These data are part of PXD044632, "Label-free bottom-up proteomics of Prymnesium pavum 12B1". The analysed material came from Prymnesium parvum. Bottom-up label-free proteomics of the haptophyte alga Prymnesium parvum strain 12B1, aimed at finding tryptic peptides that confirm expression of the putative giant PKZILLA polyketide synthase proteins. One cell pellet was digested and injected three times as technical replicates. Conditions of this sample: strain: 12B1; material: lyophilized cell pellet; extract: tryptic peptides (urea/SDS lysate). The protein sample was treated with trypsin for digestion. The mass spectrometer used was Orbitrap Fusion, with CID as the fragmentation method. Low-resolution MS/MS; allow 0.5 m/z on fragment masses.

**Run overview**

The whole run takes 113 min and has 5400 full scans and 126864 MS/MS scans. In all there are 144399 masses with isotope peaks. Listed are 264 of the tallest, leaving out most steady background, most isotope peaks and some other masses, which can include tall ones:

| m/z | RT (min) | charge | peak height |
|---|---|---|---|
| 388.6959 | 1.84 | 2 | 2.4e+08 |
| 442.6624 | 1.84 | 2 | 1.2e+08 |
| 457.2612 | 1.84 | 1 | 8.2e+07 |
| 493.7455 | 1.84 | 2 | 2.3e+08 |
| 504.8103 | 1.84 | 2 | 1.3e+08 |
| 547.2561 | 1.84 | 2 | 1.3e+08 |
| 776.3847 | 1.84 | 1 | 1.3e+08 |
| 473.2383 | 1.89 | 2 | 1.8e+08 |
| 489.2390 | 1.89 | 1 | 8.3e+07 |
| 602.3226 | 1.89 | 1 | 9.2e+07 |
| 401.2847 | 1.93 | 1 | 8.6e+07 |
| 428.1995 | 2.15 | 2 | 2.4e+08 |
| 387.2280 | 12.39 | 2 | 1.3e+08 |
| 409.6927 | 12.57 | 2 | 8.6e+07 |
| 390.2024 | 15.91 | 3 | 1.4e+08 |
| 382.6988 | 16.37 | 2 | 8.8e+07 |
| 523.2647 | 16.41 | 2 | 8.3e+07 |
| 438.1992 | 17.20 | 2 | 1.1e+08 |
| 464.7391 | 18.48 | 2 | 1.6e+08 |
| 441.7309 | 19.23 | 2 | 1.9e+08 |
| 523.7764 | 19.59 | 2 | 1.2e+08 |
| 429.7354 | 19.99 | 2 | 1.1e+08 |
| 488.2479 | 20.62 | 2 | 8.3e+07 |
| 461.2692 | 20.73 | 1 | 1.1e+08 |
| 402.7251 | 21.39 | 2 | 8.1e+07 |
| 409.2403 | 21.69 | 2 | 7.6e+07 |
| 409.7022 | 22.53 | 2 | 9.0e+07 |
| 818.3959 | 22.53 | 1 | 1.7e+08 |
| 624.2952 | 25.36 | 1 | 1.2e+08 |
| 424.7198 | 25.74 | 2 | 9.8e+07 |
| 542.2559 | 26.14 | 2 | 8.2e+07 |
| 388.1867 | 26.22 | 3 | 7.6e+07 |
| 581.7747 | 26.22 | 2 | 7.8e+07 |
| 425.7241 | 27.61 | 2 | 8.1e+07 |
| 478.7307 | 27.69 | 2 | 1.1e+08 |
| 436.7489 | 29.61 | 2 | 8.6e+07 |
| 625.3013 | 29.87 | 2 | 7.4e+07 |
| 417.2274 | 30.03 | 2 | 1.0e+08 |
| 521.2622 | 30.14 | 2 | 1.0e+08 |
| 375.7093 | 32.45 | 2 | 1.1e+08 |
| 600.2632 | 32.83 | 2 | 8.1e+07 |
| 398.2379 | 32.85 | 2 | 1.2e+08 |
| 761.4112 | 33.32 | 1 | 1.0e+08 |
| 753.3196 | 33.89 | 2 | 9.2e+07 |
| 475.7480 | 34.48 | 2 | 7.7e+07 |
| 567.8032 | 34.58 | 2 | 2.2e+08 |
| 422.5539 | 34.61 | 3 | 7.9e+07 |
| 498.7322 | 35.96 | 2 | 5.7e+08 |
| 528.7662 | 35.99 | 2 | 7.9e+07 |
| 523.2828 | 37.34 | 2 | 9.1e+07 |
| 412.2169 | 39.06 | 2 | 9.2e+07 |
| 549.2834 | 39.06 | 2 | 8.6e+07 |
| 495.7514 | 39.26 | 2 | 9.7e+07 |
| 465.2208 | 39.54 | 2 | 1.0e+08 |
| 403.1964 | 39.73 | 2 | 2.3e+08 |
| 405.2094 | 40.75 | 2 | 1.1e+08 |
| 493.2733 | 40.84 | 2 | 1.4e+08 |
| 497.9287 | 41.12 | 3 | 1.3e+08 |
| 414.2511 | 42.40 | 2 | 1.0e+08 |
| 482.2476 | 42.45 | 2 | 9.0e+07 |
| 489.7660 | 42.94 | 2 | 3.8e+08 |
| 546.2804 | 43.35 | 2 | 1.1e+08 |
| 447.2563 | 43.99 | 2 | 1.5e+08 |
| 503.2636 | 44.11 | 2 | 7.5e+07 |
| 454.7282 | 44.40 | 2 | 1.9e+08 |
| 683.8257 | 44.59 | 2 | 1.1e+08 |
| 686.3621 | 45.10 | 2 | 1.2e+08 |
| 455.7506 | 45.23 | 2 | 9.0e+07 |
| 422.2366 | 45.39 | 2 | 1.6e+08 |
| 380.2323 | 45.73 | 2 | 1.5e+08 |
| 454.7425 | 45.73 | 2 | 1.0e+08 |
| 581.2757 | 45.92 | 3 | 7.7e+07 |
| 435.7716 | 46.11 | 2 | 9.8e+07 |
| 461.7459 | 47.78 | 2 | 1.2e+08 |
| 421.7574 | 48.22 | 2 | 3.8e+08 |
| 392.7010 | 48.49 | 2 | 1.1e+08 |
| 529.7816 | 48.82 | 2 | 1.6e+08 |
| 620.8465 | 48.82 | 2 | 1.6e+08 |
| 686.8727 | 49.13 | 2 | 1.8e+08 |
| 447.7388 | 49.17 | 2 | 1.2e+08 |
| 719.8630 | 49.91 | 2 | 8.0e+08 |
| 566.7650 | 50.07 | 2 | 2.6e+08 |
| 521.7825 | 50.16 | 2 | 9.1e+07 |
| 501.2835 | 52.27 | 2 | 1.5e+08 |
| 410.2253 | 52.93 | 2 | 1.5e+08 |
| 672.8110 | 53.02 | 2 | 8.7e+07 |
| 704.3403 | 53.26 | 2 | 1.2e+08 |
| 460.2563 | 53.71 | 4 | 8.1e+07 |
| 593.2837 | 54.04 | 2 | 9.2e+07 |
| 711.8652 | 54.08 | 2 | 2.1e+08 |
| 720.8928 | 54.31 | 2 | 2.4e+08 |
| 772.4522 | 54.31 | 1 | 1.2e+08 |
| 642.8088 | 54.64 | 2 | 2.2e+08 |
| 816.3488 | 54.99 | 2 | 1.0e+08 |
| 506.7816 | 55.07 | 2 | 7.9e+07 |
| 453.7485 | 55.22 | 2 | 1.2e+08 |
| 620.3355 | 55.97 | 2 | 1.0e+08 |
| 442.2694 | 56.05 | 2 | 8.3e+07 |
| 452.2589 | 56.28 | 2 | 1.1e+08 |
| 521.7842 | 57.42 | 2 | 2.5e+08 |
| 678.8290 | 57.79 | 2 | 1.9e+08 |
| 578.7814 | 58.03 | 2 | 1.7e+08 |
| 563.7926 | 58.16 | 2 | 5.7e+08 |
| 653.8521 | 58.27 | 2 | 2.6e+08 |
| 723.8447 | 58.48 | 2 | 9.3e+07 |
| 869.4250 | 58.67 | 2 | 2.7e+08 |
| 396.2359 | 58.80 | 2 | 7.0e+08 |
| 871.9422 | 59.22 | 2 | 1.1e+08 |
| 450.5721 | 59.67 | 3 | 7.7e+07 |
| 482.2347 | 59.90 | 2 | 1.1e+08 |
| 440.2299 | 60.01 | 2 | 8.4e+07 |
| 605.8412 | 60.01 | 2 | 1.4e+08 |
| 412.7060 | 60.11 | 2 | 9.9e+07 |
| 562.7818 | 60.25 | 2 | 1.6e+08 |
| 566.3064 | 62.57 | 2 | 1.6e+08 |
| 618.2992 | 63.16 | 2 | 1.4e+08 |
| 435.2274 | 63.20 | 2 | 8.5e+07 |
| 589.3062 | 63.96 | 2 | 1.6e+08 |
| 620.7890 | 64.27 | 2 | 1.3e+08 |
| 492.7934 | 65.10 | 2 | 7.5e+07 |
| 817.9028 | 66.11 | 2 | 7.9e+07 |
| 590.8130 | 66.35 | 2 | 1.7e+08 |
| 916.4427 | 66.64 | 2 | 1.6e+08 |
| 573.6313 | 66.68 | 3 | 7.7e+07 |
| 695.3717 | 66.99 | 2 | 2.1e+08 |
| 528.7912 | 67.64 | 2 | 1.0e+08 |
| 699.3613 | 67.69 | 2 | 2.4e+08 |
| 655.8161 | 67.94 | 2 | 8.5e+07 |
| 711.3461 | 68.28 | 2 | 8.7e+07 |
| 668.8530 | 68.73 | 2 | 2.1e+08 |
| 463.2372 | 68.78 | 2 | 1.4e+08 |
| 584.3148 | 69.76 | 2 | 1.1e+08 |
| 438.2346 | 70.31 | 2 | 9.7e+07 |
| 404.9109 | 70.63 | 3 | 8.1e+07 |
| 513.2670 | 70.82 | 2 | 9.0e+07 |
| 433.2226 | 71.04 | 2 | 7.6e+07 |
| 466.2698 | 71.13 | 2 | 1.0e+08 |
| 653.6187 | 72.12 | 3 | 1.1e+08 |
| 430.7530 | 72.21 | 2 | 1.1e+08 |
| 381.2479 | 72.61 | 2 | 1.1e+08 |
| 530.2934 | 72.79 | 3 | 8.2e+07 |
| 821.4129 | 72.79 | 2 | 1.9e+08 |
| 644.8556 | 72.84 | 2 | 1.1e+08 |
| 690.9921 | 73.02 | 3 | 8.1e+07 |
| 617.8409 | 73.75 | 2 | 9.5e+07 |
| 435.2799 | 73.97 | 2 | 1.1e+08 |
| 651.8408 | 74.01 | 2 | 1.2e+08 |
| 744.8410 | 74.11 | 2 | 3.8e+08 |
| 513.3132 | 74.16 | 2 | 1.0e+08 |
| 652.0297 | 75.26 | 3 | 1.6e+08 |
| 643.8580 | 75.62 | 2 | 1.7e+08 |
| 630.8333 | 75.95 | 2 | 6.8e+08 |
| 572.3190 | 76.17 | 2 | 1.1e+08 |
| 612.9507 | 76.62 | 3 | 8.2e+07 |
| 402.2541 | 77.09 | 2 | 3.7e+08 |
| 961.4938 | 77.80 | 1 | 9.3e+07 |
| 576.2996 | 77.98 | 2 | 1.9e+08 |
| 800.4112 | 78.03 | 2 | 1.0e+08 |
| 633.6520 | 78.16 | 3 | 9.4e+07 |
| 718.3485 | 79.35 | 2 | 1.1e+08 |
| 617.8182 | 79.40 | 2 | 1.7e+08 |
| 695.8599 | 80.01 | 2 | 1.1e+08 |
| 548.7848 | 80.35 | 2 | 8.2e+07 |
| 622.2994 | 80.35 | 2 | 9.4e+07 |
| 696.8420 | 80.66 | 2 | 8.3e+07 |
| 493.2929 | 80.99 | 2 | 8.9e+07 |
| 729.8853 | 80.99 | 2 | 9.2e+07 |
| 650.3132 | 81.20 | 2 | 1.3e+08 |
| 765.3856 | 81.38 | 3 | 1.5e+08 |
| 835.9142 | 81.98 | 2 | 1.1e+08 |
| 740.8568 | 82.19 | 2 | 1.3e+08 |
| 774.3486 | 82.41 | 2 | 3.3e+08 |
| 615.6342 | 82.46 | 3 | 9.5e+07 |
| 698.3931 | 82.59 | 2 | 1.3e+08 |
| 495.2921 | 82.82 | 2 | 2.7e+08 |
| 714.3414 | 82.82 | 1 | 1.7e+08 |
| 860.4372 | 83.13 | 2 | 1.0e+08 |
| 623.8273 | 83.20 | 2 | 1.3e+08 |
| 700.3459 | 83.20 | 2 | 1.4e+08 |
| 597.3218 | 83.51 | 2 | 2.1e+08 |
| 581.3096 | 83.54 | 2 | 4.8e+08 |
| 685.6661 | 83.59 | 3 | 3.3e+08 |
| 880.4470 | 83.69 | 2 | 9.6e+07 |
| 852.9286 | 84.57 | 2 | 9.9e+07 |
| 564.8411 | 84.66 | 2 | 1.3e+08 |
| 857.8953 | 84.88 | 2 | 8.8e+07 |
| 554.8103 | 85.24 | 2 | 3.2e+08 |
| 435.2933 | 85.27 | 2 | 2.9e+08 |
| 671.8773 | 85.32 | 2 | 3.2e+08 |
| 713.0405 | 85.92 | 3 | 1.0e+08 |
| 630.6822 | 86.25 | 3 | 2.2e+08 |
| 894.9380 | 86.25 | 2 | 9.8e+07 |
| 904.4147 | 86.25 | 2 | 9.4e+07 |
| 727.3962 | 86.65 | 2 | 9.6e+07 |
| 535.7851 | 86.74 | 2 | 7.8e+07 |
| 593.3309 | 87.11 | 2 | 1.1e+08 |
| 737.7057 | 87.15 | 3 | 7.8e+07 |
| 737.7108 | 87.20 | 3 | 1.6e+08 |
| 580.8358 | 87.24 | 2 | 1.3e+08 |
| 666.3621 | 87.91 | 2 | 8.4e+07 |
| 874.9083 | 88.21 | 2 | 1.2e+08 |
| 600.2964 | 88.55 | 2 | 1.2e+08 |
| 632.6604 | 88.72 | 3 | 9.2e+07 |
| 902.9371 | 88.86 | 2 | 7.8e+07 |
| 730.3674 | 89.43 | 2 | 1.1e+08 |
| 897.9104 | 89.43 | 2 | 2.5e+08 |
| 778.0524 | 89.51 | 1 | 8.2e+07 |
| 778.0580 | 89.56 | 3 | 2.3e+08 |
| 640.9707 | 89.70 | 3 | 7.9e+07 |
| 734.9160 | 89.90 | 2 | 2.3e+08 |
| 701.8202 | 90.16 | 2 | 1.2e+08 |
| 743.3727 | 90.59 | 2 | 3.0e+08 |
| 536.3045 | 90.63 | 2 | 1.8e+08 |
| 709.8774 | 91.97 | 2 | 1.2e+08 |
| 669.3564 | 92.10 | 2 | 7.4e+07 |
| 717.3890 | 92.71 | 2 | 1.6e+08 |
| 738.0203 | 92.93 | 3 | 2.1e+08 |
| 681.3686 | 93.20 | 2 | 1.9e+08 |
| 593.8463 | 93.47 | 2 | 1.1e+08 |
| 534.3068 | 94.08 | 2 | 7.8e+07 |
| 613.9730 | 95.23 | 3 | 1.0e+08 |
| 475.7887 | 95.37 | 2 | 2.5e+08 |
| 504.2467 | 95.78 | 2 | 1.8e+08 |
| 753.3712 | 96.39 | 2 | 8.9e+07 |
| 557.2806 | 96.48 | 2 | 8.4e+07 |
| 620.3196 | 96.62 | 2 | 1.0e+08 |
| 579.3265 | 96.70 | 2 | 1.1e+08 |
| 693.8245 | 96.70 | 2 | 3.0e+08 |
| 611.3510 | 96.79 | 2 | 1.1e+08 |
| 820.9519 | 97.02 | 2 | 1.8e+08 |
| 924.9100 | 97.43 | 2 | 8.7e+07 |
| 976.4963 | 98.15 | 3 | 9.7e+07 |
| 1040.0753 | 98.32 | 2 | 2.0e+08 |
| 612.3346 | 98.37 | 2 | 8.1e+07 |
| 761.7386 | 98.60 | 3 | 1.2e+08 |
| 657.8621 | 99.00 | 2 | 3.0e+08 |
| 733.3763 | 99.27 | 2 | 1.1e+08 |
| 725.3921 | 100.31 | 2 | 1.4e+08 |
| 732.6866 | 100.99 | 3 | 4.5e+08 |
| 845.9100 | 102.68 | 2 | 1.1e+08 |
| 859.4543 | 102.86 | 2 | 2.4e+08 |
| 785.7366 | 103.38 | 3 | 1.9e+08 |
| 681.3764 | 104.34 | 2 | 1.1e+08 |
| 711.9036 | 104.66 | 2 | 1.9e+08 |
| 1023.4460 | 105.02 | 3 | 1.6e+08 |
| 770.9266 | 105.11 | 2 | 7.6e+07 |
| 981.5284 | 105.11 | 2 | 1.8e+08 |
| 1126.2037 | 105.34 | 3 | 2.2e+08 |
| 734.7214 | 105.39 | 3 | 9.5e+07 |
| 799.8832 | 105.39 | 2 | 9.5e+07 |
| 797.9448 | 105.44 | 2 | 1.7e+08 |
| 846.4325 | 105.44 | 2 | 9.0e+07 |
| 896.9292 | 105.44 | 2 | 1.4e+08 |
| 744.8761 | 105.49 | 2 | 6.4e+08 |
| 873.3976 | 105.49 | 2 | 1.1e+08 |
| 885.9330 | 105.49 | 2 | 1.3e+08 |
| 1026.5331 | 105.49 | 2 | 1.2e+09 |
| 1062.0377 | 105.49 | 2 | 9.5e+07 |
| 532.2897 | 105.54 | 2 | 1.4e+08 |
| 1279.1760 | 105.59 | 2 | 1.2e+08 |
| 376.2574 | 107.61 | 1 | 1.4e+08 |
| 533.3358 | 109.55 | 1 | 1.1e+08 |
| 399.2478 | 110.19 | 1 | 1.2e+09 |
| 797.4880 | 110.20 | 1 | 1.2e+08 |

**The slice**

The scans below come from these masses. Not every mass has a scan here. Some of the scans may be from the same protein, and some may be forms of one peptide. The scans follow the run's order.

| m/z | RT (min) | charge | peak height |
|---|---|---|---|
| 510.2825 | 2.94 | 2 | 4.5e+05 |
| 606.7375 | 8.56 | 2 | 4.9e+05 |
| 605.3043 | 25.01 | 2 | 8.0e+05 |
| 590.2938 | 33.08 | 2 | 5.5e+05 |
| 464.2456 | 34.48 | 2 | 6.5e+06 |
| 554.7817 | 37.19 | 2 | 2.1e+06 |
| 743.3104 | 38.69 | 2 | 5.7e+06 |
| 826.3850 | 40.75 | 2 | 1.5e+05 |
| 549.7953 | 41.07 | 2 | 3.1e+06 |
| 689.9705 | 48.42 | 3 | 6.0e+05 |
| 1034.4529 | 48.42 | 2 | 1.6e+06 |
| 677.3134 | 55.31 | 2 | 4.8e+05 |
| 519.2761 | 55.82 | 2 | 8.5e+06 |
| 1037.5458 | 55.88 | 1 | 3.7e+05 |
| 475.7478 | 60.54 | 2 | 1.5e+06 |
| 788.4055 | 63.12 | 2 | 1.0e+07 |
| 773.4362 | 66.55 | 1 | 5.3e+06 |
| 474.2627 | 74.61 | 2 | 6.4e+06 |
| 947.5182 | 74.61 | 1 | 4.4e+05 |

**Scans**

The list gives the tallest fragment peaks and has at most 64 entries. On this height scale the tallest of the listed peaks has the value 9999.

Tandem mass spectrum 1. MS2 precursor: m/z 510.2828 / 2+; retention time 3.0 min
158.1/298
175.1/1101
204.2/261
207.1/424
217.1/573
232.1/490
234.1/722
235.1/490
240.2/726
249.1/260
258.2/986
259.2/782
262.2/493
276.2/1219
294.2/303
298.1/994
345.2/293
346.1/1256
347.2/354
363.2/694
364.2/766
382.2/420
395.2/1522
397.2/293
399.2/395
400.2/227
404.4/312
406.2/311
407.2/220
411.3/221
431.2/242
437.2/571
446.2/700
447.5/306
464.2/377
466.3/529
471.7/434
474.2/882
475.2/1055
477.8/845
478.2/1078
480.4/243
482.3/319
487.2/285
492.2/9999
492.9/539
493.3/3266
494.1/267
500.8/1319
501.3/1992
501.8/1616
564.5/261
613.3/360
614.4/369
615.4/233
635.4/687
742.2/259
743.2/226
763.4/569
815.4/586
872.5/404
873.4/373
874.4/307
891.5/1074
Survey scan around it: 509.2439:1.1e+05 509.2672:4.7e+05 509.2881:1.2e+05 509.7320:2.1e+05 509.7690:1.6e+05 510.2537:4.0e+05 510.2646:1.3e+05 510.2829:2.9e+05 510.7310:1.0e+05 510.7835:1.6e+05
Best hit: KQQAAFQAK - 99%
Assigned peaks: 240.2 -> b2-NH3, 346.1 -> y3, 493.3 -> y4, 494.1 -> y4 iso1, 501.3 -> prec-H2O 2+, 635.4 -> y6, 763.4 -> y7, 891.5 -> y8

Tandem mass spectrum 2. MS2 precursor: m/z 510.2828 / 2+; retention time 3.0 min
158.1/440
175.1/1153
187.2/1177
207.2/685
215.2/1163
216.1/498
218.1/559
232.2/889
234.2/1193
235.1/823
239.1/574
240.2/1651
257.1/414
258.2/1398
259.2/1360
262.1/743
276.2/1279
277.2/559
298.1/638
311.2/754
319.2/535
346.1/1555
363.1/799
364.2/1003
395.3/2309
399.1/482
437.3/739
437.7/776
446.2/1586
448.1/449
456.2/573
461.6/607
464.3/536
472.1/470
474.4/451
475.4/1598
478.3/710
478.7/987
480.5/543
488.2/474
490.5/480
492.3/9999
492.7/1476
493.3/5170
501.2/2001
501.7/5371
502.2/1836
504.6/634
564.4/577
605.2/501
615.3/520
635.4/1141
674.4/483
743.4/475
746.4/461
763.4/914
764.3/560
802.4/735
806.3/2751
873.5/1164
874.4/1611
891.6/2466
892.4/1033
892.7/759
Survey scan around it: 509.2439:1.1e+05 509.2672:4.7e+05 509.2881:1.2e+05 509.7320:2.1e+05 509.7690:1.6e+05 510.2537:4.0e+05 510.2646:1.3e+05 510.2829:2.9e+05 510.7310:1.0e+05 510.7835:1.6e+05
The same precursor as scan 1 and at about the same time. The peaks in common include that scan's y3, y4, y6, y7 and y8.
Best hit: KQQAAFQAK - 99%
Assigned peaks: 218.1 -> y2, 239.1 -> b2-H2O, 240.2 -> b2-NH3, 257.1 -> b2, 346.1 -> y3, 446.2 -> y8 2+, 456.2 -> b4, 493.3 -> y4, 501.7 -> prec-H2O 2+, 564.4 -> y5, 635.4 -> y6, 674.4 -> b6, 746.4 -> y7-NH3, 763.4 -> y7, 764.3 -> y7 iso1, 802.4 -> b7, 873.5 -> b8, 874.4 -> y8-NH3, 891.6 -> y8, 892.4 -> y8 iso1

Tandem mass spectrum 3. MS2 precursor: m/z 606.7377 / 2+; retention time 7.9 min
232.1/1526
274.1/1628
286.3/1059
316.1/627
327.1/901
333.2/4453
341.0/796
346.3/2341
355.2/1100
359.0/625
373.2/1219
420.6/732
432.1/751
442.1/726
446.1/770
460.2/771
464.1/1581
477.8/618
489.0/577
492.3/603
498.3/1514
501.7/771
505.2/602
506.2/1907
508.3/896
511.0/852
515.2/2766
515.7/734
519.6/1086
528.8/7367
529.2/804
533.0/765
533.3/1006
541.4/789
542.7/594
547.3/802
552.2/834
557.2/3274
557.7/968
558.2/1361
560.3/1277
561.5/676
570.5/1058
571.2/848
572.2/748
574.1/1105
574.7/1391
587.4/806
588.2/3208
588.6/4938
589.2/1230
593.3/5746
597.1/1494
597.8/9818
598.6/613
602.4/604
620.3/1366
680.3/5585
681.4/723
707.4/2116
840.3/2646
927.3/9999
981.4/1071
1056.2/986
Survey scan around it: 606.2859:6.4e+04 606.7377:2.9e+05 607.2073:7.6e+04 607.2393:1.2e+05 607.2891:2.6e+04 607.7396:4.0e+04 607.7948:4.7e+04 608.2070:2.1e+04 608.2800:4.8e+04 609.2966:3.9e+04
Best hit: GVESC(cam)SSC(cam)NGR - 99%
Assigned peaks: 232.1 -> y2, 346.3 -> y3, 355.2 -> b4-H2O, 373.2 -> b4, 420.6 -> y7 2+, 464.1 -> y8 2+, 505.2 -> a5, 506.2 -> y4, 515.2 -> b5-H2O, 528.8 -> y9 2+, 533.3 -> b5, 593.3 -> y5, 597.8 -> prec-H2O 2+, 620.3 -> b6, 680.3 -> y6, 681.4 -> y6 iso1, 707.4 -> b7, 840.3 -> y7, 927.3 -> y8, 981.4 -> b9

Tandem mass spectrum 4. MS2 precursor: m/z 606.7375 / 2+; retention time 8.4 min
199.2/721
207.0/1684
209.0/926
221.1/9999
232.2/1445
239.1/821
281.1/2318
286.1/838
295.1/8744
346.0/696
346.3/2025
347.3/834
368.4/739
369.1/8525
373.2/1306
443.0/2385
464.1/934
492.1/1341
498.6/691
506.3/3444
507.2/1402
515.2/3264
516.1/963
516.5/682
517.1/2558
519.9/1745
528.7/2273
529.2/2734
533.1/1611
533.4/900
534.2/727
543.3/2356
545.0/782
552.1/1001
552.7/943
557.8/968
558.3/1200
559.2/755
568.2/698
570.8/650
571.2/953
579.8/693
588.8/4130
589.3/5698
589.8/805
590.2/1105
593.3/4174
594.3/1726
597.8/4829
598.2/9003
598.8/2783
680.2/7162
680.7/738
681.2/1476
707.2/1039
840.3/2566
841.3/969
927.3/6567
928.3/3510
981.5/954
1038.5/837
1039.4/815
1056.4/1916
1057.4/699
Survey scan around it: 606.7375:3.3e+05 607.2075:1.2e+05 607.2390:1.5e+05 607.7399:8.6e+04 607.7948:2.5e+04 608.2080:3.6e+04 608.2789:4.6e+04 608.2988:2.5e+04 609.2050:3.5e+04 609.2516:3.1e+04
The same precursor as scan 3. Recurring here: scan 3's y2, y3, y4, y5, y6, y7, y8 and y9 2+.
Best hit: GVESC(cam)SSC(cam)NGR - 99%
Assigned peaks: 232.2 -> y2, 286.1 -> b3, 346.3 -> y3, 373.2 -> b4, 506.3 -> y4, 507.2 -> y4 iso1, 515.2 -> b5-H2O, 516.1 -> b5-H2O iso1, 528.7 -> y9 2+, 533.1 -> b5, 593.3 -> y5, 594.3 -> y5 iso1, 598.2 -> prec-H2O 2+, 680.2 -> y6, 707.2 -> b7, 840.3 -> y7, 841.3 -> y7 iso1, 927.3 -> y8, 928.3 -> y8 iso1, 981.5 -> b9, 1038.5 -> b10, 1056.4 -> y9, 1057.4 -> y9 iso1

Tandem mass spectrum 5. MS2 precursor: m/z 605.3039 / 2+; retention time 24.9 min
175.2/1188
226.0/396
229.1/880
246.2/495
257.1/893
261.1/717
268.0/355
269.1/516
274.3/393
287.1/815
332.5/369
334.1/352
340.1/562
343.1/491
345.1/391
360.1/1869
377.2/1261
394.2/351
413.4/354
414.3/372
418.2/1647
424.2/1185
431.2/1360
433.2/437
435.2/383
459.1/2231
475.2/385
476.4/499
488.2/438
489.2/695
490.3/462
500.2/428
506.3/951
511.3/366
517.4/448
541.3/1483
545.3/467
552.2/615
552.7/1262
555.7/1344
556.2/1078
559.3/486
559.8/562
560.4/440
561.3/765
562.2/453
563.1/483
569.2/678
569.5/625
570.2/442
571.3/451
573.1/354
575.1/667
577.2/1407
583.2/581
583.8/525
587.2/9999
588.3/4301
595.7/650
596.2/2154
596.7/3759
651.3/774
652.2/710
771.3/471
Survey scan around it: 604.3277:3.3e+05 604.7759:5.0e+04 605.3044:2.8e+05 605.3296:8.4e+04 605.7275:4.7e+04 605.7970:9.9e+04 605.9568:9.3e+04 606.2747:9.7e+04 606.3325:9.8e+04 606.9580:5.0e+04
Best hit: unknown

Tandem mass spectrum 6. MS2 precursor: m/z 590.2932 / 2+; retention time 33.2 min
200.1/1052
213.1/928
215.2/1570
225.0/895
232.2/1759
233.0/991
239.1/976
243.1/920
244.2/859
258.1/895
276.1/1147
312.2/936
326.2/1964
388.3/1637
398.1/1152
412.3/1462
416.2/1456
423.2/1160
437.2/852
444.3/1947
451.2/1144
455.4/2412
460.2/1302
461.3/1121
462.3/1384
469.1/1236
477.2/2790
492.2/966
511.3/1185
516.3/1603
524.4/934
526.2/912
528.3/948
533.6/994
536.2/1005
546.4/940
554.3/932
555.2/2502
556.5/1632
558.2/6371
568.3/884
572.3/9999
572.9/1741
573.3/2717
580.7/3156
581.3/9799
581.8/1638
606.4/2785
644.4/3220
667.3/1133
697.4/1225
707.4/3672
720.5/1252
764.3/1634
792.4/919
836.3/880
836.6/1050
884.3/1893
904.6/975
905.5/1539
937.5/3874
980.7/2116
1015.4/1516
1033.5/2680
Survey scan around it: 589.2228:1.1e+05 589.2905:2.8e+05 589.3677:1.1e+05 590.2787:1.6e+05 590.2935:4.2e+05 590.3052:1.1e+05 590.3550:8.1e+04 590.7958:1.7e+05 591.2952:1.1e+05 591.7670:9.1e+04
Best hit: M(ox)GAM(ox)IQQLQK - 99%
Assigned peaks: 258.1 -> b3-H2O or y2-NH3, 276.1 -> b3, 388.3 -> y3, 423.2 -> b4, 516.3 -> y4, 536.2 -> b5, 581.3 -> prec-H2O 2+, 644.4 -> y5, 792.4 -> b7, 904.6 -> y7, 905.5 -> b8, 1033.5 -> b9

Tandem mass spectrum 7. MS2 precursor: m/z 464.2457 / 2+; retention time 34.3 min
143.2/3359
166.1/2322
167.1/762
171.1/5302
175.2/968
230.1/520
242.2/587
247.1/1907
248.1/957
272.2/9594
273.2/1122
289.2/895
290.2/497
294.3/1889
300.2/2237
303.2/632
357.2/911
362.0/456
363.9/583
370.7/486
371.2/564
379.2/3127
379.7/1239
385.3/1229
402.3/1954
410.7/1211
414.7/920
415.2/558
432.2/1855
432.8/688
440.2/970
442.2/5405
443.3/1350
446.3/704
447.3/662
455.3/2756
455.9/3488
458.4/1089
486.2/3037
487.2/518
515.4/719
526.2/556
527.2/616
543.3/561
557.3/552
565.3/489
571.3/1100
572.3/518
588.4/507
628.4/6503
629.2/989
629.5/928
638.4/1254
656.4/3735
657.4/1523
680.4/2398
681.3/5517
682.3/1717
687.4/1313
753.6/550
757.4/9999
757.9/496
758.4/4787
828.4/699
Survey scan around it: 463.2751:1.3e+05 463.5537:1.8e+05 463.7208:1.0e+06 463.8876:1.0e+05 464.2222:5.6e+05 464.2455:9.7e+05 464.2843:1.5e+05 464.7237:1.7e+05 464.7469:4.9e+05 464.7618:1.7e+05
Best hit: AVEGEGLPR - 99%
Assigned peaks: 143.2 -> a2, 171.1 -> b2, 175.2 -> y1, 272.2 -> y2 or a3, 300.2 -> b3, 357.2 -> b4, 379.2 -> y7 2+, 385.3 -> y3, 442.2 -> y4, 443.3 -> y4 iso1, 455.3 -> prec-H2O 2+, 486.2 -> b5, 487.2 -> b5 iso1, 515.4 -> a6, 543.3 -> b6, 571.3 -> y5, 572.3 -> y5 iso1, 628.4 -> y6, 629.2 -> y6 iso1, 638.4 -> b7-H2O, 656.4 -> b7, 657.4 -> b7 iso1, 757.4 -> y7

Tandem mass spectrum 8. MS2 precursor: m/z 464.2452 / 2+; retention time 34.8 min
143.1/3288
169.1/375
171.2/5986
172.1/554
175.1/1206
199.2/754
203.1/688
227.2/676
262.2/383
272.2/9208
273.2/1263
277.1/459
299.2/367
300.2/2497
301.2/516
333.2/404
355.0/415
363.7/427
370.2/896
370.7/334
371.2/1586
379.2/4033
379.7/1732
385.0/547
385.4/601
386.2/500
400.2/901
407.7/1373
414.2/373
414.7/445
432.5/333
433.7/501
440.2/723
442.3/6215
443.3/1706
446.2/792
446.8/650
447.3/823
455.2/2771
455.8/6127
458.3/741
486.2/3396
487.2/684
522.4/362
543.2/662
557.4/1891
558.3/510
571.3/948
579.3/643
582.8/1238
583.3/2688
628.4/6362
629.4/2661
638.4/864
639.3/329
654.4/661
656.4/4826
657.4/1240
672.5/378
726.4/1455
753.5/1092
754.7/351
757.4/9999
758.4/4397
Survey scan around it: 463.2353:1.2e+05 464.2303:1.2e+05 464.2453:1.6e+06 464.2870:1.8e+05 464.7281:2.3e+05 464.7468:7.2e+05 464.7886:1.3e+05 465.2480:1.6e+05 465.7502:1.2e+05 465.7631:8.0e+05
The same precursor as scan 7. The peaks in common include that scan's b7, y1, y3, y4, y5, y6, y7 and y7 2+.
Best hit: AVEGEGLPR - 99%
Assigned peaks: 143.1 -> a2, 171.2 -> b2, 175.1 -> y1, 272.2 -> y2 or a3, 300.2 -> b3, 370.2 -> y7-H2O 2+, 379.2 -> y7 2+, 385.4 -> y3, 442.3 -> y4, 443.3 -> y4 iso1, 455.2 -> prec-H2O 2+, 486.2 -> b5, 487.2 -> b5 iso1, 543.2 -> b6, 571.3 -> y5, 628.4 -> y6, 629.4 -> y6 iso1, 638.4 -> b7-H2O, 639.3 -> b7-H2O iso1, 656.4 -> b7, 657.4 -> b7 iso1, 753.5 -> b8, 754.7 -> b8 iso1, 757.4 -> y7, 758.4 -> y7 iso1

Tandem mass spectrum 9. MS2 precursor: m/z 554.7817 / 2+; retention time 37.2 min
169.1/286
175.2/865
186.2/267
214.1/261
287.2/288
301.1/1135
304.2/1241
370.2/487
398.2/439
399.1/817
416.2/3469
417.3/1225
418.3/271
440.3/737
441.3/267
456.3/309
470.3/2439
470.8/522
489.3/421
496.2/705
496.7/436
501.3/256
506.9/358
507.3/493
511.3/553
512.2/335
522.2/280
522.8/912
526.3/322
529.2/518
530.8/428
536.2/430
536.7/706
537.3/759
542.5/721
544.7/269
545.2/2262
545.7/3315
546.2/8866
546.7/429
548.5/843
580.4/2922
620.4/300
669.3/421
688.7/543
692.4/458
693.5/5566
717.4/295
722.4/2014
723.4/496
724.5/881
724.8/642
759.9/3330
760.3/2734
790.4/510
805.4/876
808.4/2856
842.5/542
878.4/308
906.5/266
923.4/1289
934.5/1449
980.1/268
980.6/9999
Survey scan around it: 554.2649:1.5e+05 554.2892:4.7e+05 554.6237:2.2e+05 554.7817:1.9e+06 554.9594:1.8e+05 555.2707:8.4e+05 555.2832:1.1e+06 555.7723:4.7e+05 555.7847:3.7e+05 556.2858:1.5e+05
Best hit: KGDDLYIER - 99%
Assigned peaks: 169.1 -> b2-NH3, 175.2 -> y1, 186.2 -> b2, 287.2 -> y2-NH3, 301.1 -> b3, 304.2 -> y2, 398.2 -> b4-H2O, 399.1 -> b4-NH3, 416.2 -> b4, 417.3 -> y3, 418.3 -> y3 iso1, 501.3 -> a5, 511.3 -> b5-H2O, 529.2 -> b5, 546.2 -> prec-H2O 2+, 580.4 -> y4, 692.4 -> b6, 693.5 -> y5, 790.4 -> y6-H2O, 805.4 -> b7, 808.4 -> y6, 923.4 -> y7, 934.5 -> b8, 980.6 -> y8

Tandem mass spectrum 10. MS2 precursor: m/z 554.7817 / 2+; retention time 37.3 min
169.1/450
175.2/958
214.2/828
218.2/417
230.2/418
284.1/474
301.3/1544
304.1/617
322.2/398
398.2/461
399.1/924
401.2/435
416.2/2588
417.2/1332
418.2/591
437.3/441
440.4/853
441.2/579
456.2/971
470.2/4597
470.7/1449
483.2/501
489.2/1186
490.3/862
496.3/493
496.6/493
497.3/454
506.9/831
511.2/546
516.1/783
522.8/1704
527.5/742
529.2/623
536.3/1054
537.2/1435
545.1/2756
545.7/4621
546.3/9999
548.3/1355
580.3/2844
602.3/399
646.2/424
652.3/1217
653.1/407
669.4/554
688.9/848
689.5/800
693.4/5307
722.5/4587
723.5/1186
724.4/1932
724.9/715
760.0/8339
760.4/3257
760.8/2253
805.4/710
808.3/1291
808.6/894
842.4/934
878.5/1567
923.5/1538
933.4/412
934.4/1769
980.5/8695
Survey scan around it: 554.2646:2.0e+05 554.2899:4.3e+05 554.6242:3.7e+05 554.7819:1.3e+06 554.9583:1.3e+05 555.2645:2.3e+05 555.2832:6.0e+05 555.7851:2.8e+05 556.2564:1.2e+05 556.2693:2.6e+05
Same precursor as scan 9 and at about the same time. The peaks in common include that scan's b8, y1, y2, y4, y5, y6, y7 and y8.
Best hit: KGDDLYIER - 99%
Assigned peaks: 169.1 -> b2-NH3, 175.2 -> y1, 284.1 -> b3-NH3, 301.3 -> b3, 304.1 -> y2, 398.2 -> b4-H2O, 399.1 -> b4-NH3, 416.2 -> b4, 511.2 -> b5-H2O, 529.2 -> b5, 545.7 -> prec-H2O 2+, 580.3 -> y4, 693.4 -> y5, 805.4 -> b7, 808.3 -> y6, 923.5 -> y7, 934.4 -> b8, 980.5 -> y8

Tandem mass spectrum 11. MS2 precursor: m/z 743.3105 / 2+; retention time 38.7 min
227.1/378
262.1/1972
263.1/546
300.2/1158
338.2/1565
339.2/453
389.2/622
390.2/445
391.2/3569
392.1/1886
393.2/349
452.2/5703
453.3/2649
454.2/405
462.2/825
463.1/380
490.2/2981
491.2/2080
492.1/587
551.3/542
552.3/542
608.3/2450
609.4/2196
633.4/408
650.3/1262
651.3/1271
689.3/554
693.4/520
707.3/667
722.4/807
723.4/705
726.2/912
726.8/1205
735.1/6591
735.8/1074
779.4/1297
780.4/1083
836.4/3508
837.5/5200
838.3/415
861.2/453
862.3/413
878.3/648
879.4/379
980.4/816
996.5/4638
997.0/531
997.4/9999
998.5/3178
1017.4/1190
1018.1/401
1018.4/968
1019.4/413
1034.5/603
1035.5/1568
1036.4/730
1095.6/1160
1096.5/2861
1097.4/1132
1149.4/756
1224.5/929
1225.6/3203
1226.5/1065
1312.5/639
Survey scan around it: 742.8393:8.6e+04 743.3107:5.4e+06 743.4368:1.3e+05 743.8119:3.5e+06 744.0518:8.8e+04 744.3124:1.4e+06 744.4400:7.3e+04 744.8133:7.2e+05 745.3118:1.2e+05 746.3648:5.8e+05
Best hit: TC(cam)EVC(cam)GGNGVNYR - 99%
Assigned peaks: 262.1 -> b2, 338.2 -> y2, 391.2 -> b3, 452.2 -> y3, 462.2 -> a4, 490.2 -> b4, 551.3 -> y4, 608.3 -> y5, 650.3 -> b5, 689.3 -> b6-H2O, 707.3 -> b6, 722.4 -> y6, 779.4 -> y7, 836.4 -> y8, 861.2 -> b8-NH3, 878.3 -> b8, 879.4 -> b8 iso1, 996.5 -> y9, 1017.4 -> b10-NH3, 1034.5 -> b10, 1095.6 -> y10, 1224.5 -> y11

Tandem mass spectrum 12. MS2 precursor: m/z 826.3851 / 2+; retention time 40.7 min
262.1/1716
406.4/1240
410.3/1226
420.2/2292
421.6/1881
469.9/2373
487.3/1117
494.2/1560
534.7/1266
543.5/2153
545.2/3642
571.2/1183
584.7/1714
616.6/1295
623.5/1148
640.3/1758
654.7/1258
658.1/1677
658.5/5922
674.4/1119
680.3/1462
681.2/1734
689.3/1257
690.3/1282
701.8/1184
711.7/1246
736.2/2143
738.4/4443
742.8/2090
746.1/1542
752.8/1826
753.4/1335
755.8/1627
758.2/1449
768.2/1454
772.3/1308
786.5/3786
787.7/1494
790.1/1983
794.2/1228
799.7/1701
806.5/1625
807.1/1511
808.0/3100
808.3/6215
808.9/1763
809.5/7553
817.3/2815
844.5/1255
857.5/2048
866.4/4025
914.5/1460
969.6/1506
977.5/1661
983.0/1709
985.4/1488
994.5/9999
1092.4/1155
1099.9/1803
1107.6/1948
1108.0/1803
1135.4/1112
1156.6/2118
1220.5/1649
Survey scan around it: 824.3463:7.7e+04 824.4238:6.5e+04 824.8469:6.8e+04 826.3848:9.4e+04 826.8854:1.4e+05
Best hit: SSEQLLQQGNM(ox)SASR - 99%
Assigned peaks: 262.1 -> y2, 420.2 -> y4, 545.2 -> b5, 640.3 -> b6-H2O, 658.5 -> b6, 681.2 -> y6, 738.4 -> y7, 786.5 -> b7, 817.3 -> prec-H2O 2+, 866.4 -> y8, 914.5 -> b8, 977.5 -> y9-NH3, 994.5 -> y9, 1107.6 -> y10, 1220.5 -> y11

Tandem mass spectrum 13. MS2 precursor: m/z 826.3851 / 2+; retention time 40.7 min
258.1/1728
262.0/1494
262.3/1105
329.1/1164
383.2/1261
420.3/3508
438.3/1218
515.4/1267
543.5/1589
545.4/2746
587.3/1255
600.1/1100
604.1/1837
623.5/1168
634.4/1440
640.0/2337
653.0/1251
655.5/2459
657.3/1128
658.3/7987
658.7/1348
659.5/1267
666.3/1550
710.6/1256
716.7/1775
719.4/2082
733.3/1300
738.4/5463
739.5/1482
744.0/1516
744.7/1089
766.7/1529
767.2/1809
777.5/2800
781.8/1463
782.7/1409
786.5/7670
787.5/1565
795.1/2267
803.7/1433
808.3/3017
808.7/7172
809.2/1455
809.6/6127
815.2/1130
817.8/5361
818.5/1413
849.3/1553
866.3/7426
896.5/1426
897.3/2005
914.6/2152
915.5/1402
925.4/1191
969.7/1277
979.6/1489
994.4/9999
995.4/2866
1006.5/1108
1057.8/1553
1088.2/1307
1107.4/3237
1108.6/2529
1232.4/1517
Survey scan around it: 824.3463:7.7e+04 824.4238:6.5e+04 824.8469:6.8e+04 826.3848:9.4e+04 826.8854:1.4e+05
Same precursor as scan 12 and at about the same time. Shared peaks include scan 12's b7, b8, y2, y4, y7, y8, y9 and y10.
Best hit: SSEQLLQQGNM(ox)SASR - 99%
Assigned peaks: 262.0 -> y2, 420.3 -> y4, 545.4 -> b5, 658.3 -> b6, 738.4 -> y7, 739.5 -> y7 iso1, 786.5 -> b7, 787.5 -> b7 iso1, 817.8 -> prec-H2O 2+, 849.3 -> y8-NH3, 866.3 -> y8, 896.5 -> b8-H2O, 914.6 -> b8, 915.5 -> b8 iso1, 994.4 -> y9, 995.4 -> y9 iso1, 1107.4 -> y10, 1108.6 -> y10 iso1, 1232.4 -> b11

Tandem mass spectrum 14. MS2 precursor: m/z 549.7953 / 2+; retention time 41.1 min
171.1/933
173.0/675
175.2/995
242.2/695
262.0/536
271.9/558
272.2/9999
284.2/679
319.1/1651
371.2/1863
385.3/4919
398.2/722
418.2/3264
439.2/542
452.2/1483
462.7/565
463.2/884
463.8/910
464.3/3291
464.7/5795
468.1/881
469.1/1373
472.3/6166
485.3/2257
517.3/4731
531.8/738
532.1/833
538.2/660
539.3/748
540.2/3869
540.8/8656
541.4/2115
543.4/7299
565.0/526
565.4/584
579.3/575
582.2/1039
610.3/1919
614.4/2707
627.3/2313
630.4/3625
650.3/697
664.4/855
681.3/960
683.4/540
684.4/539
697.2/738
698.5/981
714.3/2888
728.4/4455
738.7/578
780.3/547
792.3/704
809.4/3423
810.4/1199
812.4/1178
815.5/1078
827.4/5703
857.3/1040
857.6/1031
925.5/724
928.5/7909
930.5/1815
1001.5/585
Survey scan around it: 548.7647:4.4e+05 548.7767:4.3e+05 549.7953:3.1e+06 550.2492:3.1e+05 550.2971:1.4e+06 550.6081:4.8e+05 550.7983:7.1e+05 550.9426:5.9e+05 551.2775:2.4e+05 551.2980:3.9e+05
Best hit: AVAENAASLPR - 99%
Assigned peaks: 171.1 -> b2, 175.2 -> y1, 242.2 -> b3, 272.2 -> y2, 371.2 -> b4, 385.3 -> y3, 464.7 -> y9 2+, 472.3 -> y4, 485.3 -> b5, 538.2 -> b6-H2O, 539.3 -> b6-NH3, 540.8 -> prec-H2O 2+, 543.4 -> y5, 610.3 -> b7-NH3, 614.4 -> y6, 627.3 -> b7, 714.3 -> b8, 728.4 -> y7, 809.4 -> b9-H2O, 827.4 -> b9, 857.6 -> y8, 928.5 -> y9

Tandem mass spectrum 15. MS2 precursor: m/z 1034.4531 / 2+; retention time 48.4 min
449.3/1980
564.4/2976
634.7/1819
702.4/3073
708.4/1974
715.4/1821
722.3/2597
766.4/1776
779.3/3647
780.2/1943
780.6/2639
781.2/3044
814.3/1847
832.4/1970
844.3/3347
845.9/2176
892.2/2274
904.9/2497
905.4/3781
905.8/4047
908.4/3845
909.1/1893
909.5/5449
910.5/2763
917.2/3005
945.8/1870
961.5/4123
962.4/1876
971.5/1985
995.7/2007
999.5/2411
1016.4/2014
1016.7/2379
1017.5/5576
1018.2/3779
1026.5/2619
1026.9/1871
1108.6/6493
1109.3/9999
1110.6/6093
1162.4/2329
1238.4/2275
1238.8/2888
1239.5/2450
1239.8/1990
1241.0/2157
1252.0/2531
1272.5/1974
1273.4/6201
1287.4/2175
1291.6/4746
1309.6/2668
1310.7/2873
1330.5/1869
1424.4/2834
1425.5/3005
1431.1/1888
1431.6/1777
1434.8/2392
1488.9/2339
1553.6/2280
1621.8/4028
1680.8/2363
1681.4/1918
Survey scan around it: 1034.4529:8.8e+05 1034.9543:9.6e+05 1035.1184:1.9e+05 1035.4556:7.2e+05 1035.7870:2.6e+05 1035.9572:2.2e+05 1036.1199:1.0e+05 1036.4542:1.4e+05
Best hit: FLQQQDAEAEEGSADQSSK - 90%
Assigned peaks: 449.3 -> y4, 564.4 -> y5, 722.3 -> y7, 779.3 -> y8, 780.2 -> y8 iso1, 814.3 -> b7-NH3, 908.4 -> y9, 1108.6 -> y11, 1272.5 -> b11-NH3

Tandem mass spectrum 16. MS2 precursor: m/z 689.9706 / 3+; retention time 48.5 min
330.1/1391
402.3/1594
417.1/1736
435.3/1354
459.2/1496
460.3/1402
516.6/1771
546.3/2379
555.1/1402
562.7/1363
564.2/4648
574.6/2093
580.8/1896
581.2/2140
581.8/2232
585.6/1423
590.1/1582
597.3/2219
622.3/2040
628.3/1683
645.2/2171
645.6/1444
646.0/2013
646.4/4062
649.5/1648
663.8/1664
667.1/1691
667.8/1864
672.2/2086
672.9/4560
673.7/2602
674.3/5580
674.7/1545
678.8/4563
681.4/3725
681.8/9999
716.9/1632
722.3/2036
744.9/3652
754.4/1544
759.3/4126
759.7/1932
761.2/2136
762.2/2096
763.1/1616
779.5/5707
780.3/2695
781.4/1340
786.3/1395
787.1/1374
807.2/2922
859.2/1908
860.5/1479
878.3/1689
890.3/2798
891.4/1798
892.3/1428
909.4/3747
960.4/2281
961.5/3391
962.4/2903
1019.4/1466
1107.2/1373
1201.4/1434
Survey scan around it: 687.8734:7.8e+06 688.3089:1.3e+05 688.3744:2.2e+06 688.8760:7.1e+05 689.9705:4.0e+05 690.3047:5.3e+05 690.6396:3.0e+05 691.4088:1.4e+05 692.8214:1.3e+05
The same neutral mass as scan 15, in a different charge state and at about the same time. Recurring here: scan 15's y5, y7 and y8.
Best hit: FLQQQDAEAEEGSADQSSK - 90%
Assigned peaks: 555.1 -> y11 2+, 564.2 -> y5, 580.8 -> b10 2+, 628.3 -> b5-NH3, 645.2 -> b5 or b11 2+, 674.3 -> b12 2+, 722.3 -> y7, 779.5 -> y8, 960.4 -> b8

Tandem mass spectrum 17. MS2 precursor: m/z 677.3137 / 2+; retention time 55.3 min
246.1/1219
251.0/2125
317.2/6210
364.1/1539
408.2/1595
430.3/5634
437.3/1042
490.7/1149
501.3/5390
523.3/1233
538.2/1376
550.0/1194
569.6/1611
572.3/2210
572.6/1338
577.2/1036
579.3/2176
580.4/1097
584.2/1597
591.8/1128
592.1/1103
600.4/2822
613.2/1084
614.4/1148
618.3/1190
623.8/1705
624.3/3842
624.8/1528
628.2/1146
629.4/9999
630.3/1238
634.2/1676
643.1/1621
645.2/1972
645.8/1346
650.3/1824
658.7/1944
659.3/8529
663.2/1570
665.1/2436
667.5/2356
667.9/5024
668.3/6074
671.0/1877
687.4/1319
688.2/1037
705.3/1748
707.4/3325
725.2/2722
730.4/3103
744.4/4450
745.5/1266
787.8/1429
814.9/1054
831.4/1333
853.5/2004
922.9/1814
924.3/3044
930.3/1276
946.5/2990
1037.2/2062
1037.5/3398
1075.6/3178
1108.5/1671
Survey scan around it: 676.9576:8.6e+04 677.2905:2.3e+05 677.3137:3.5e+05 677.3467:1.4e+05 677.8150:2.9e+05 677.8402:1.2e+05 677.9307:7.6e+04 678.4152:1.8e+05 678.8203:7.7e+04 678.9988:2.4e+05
Best hit: DYEDTTGAAIAAR - 99%
Assigned peaks: 246.1 -> y2, 251.0 -> a2, 317.2 -> y3, 408.2 -> b3, 430.3 -> y4, 501.3 -> y5, 572.3 -> y6, 624.3 -> b5, 629.4 -> y7, 630.3 -> y7 iso1, 668.3 -> prec-H2O 2+, 725.2 -> b6, 730.4 -> y8, 831.4 -> y9, 924.3 -> b9, 946.5 -> y10, 1037.5 -> b10, 1075.6 -> y11, 1108.5 -> b11

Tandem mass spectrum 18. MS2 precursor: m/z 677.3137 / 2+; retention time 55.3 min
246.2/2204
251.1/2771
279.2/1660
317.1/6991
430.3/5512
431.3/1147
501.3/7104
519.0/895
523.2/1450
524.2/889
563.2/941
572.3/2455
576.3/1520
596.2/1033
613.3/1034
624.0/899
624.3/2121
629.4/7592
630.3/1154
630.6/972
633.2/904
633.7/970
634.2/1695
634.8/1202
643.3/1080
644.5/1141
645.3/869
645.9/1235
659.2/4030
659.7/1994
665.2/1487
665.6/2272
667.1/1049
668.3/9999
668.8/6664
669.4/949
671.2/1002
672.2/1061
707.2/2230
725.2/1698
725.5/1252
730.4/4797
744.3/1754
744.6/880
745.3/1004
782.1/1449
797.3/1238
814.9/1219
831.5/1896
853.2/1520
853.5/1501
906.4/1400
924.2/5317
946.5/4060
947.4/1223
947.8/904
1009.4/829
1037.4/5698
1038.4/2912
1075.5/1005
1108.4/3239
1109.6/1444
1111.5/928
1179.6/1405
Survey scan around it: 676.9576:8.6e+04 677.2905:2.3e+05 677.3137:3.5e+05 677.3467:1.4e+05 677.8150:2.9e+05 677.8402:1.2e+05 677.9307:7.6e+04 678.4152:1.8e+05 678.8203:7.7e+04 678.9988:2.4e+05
Same precursor as scan 17 and at about the same time. Recurring here: that scan's y4, y5, y6, y7, y8, y9, y10 and y11.
Best hit: DYEDTTGAAIAAR - 99%
Assigned peaks: 246.2 -> y2, 251.1 -> a2, 279.2 -> b2, 317.1 -> y3, 430.3 -> y4, 431.3 -> y4 iso1, 501.3 -> y5, 523.2 -> b4, 572.3 -> y6, 596.2 -> a5, 624.3 -> b5, 629.4 -> y7, 630.3 -> y7 iso1, 668.3 -> prec-H2O 2+, 707.2 -> b6-H2O, 725.2 -> b6, 730.4 -> y8, 831.5 -> y9, 906.4 -> b9-H2O, 924.2 -> b9, 946.5 -> y10, 947.4 -> y10 iso1, 1009.4 -> a10, 1037.4 -> b10, 1038.4 -> b10 iso1, 1075.5 -> y11, 1108.4 -> b11, 1109.6 -> b11 iso1, 1179.6 -> b12

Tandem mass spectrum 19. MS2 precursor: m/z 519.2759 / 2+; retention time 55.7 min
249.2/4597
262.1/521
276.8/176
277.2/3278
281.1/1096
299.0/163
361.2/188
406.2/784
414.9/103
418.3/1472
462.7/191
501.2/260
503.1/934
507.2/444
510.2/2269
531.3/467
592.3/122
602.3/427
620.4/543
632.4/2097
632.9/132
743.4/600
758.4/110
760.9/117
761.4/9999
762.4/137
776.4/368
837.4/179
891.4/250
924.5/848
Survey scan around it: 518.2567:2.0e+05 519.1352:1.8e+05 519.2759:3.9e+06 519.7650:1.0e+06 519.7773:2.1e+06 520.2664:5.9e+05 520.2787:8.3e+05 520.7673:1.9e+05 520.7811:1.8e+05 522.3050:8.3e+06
Best hit: LYETLGVDK - 99%
Assigned peaks: 249.2 -> a2, 262.1 -> y2, 277.2 -> b2, 361.2 -> y3, 406.2 -> b3, 418.3 -> y4, 507.2 -> b4, 510.2 -> prec-H2O 2+, 531.3 -> y5, 602.3 -> b5-H2O, 620.4 -> b5, 632.4 -> y6, 743.4 -> y7-H2O, 758.4 -> b7-H2O, 761.4 -> y7, 762.4 -> y7 iso1, 776.4 -> b7, 891.4 -> b8, 924.5 -> y8

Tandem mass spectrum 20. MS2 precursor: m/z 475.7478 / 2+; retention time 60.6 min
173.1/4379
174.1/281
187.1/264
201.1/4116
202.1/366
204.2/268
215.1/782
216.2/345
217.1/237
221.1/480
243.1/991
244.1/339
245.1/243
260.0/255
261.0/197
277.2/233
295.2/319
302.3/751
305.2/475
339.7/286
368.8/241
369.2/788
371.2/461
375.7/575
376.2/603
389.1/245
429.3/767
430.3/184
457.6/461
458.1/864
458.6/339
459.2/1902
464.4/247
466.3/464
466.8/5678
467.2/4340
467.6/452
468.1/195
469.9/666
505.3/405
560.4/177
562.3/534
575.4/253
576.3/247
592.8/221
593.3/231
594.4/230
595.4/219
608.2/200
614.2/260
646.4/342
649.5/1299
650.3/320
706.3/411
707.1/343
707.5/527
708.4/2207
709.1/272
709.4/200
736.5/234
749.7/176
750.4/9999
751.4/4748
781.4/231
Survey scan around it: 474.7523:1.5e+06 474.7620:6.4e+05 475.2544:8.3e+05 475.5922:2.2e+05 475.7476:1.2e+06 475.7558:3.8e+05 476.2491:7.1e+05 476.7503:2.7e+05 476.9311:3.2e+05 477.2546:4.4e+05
Best hit: SITSWATGK - 99%
Assigned peaks: 173.1 -> a2, 187.1 -> y2-NH3, 201.1 -> b2, 204.2 -> y2, 302.3 -> b3, 305.2 -> y3, 371.2 -> b4-H2O, 376.2 -> y4, 389.1 -> b4, 466.8 -> prec-H2O 2+, 562.3 -> y5, 575.4 -> b5, 646.4 -> b6, 649.5 -> y6, 650.3 -> y6 iso1, 750.4 -> y7, 751.4 -> y7 iso1

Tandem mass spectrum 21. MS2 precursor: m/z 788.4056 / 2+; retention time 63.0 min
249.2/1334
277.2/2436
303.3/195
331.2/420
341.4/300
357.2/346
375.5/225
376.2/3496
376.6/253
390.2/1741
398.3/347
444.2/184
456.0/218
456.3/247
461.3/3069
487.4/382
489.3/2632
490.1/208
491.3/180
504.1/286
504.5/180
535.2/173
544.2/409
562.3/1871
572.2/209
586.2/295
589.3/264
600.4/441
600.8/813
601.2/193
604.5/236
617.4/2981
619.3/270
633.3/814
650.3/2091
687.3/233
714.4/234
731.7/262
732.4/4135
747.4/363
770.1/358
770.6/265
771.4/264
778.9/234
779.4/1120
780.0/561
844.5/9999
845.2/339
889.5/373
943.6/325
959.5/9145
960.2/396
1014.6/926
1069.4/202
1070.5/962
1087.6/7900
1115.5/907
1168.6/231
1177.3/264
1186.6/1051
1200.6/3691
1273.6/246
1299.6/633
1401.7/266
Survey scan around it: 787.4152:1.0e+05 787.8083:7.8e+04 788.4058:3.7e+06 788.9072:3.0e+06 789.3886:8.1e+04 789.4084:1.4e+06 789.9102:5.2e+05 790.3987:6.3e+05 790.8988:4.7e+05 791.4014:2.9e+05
Best hit: LYVIQDPNATASQR - 99%
Assigned peaks: 249.2 -> a2, 277.2 -> b2, 303.3 -> y2, 376.2 -> b3, 390.2 -> y3, 461.3 -> y4, 489.3 -> b4, 490.1 -> b4 iso1, 562.3 -> y5, 589.3 -> a5, 600.4 -> b5-NH3, 600.8 -> y11 2+, 617.4 -> b5, 633.3 -> y6, 650.3 -> y12 2+, 714.4 -> b6-H2O, 732.4 -> b6, 747.4 -> y7, 779.4 -> prec-H2O 2+, 844.5 -> y8, 943.6 -> b8, 959.5 -> y9, 1014.6 -> b9, 1070.5 -> y10-NH3, 1087.6 -> y10, 1115.5 -> b10, 1168.6 -> b11-H2O, 1186.6 -> b11, 1200.6 -> y11, 1273.6 -> b12, 1299.6 -> y12, 1401.7 -> b13

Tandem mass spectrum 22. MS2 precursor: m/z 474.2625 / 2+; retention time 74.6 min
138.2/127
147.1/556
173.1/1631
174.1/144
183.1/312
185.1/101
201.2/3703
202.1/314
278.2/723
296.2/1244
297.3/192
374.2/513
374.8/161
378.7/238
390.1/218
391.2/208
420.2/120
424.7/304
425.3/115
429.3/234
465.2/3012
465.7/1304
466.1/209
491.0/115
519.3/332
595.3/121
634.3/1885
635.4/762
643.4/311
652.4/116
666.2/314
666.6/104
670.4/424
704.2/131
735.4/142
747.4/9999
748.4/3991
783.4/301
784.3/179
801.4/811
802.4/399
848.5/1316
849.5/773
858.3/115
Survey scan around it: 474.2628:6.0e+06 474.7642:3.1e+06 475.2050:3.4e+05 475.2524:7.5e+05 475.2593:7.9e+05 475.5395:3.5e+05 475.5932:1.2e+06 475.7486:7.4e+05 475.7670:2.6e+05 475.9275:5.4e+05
Best hit: VTLDQIMK - 99%
Assigned peaks: 147.1 -> y1, 173.1 -> a2, 183.1 -> b2-H2O, 201.2 -> b2, 278.2 -> y2, 296.2 -> b3-H2O, 391.2 -> y3, 424.7 -> y7 2+, 429.3 -> b4, 465.2 -> prec-H2O 2+, 519.3 -> y4, 634.3 -> y5, 635.4 -> y5 iso1, 652.4 -> b6-H2O, 670.4 -> b6, 747.4 -> y6, 748.4 -> y6 iso1, 783.4 -> b7-H2O, 784.3 -> b7-H2O iso1, 801.4 -> b7, 802.4 -> b7 iso1, 848.5 -> y7, 849.5 -> y7 iso1

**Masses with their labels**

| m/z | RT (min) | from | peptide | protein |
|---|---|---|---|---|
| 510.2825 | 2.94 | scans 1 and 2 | KQQAAFQAK | Ubiquitin-like modifier-activating enzyme 5 (A0AB34K9A0) |
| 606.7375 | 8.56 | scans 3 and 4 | GVESC(cam)SSC(cam)NGR | J domain-containing protein (A0AB34J317) |
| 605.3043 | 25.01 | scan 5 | not assigned | - |
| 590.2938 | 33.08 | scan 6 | M(ox)GAM(ox)IQQLQK | J domain-containing protein (A0AB34J317) |
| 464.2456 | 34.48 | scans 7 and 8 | AVEGEGLPR | J domain-containing protein (A0AB34J317) |
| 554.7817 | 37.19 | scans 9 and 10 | KGDDLYIER | J domain-containing protein (A0AB34J317) |
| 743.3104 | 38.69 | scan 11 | TC(cam)EVC(cam)GGNGVNYR | J domain-containing protein (A0AB34J317) |
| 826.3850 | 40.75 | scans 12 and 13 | SSEQLLQQGNM(ox)SASR | Uncharacterized protein (A0AB34JQ29) |
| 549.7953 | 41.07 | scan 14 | AVAENAASLPR | Activator of Hsp90 ATPase AHSA1-like N-terminal domain-containing protein (A0AB34JCA8) |
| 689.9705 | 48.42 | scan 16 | FLQQQDAEAEEGSADQSSK | Activator of Hsp90 ATPase AHSA1-like N-terminal domain-containing protein (A0AB34JCA8) |
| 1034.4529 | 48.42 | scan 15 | FLQQQDAEAEEGSADQSSK | Activator of Hsp90 ATPase AHSA1-like N-terminal domain-containing protein (A0AB34JCA8) |
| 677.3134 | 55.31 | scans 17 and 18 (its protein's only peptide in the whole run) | DYEDTTGAAIAAR | Trichohyalin-plectin-homology domain-containing protein (A0AB34J871) (rests on one peptide) |
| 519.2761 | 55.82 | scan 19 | LYETLGVDK | J domain-containing protein (A0AB34J317) |
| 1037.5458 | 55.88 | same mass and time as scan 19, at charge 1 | LYETLGVDK | J domain-containing protein (A0AB34J317) |
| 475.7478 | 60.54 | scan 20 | SITSWATGK | Activator of Hsp90 ATPase AHSA1-like N-terminal domain-containing protein (A0AB34JCA8) |
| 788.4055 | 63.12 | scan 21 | LYVIQDPNATASQR | J domain-containing protein (A0AB34J317) |
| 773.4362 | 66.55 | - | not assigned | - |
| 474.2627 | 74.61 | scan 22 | VTLDQIMK | J domain-containing protein (A0AB34J317) |
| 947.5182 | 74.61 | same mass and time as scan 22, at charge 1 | VTLDQIMK | J domain-containing protein (A0AB34J317) |

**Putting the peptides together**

- Scans 3, 4, 6, 7, 8, 9, 10, 11, 19, 21 and 22: 8 peptides of J domain-containing protein (AB1Y20_005805, A0AB34J317). These scans cover residues 65-73, 170-177, 195-205, 214-236, 290-298, 419-432 and 436-444 of its 536 residues.
- Scans 14, 15, 16 and 20: 3 peptides of Activator of Hsp90 ATPase AHSA1-like N-terminal domain-containing protein (AB1Y20_022890, A0AB34JCA8). These scans cover residues 6-14, 127-137 and 376-394 of its 505 residues.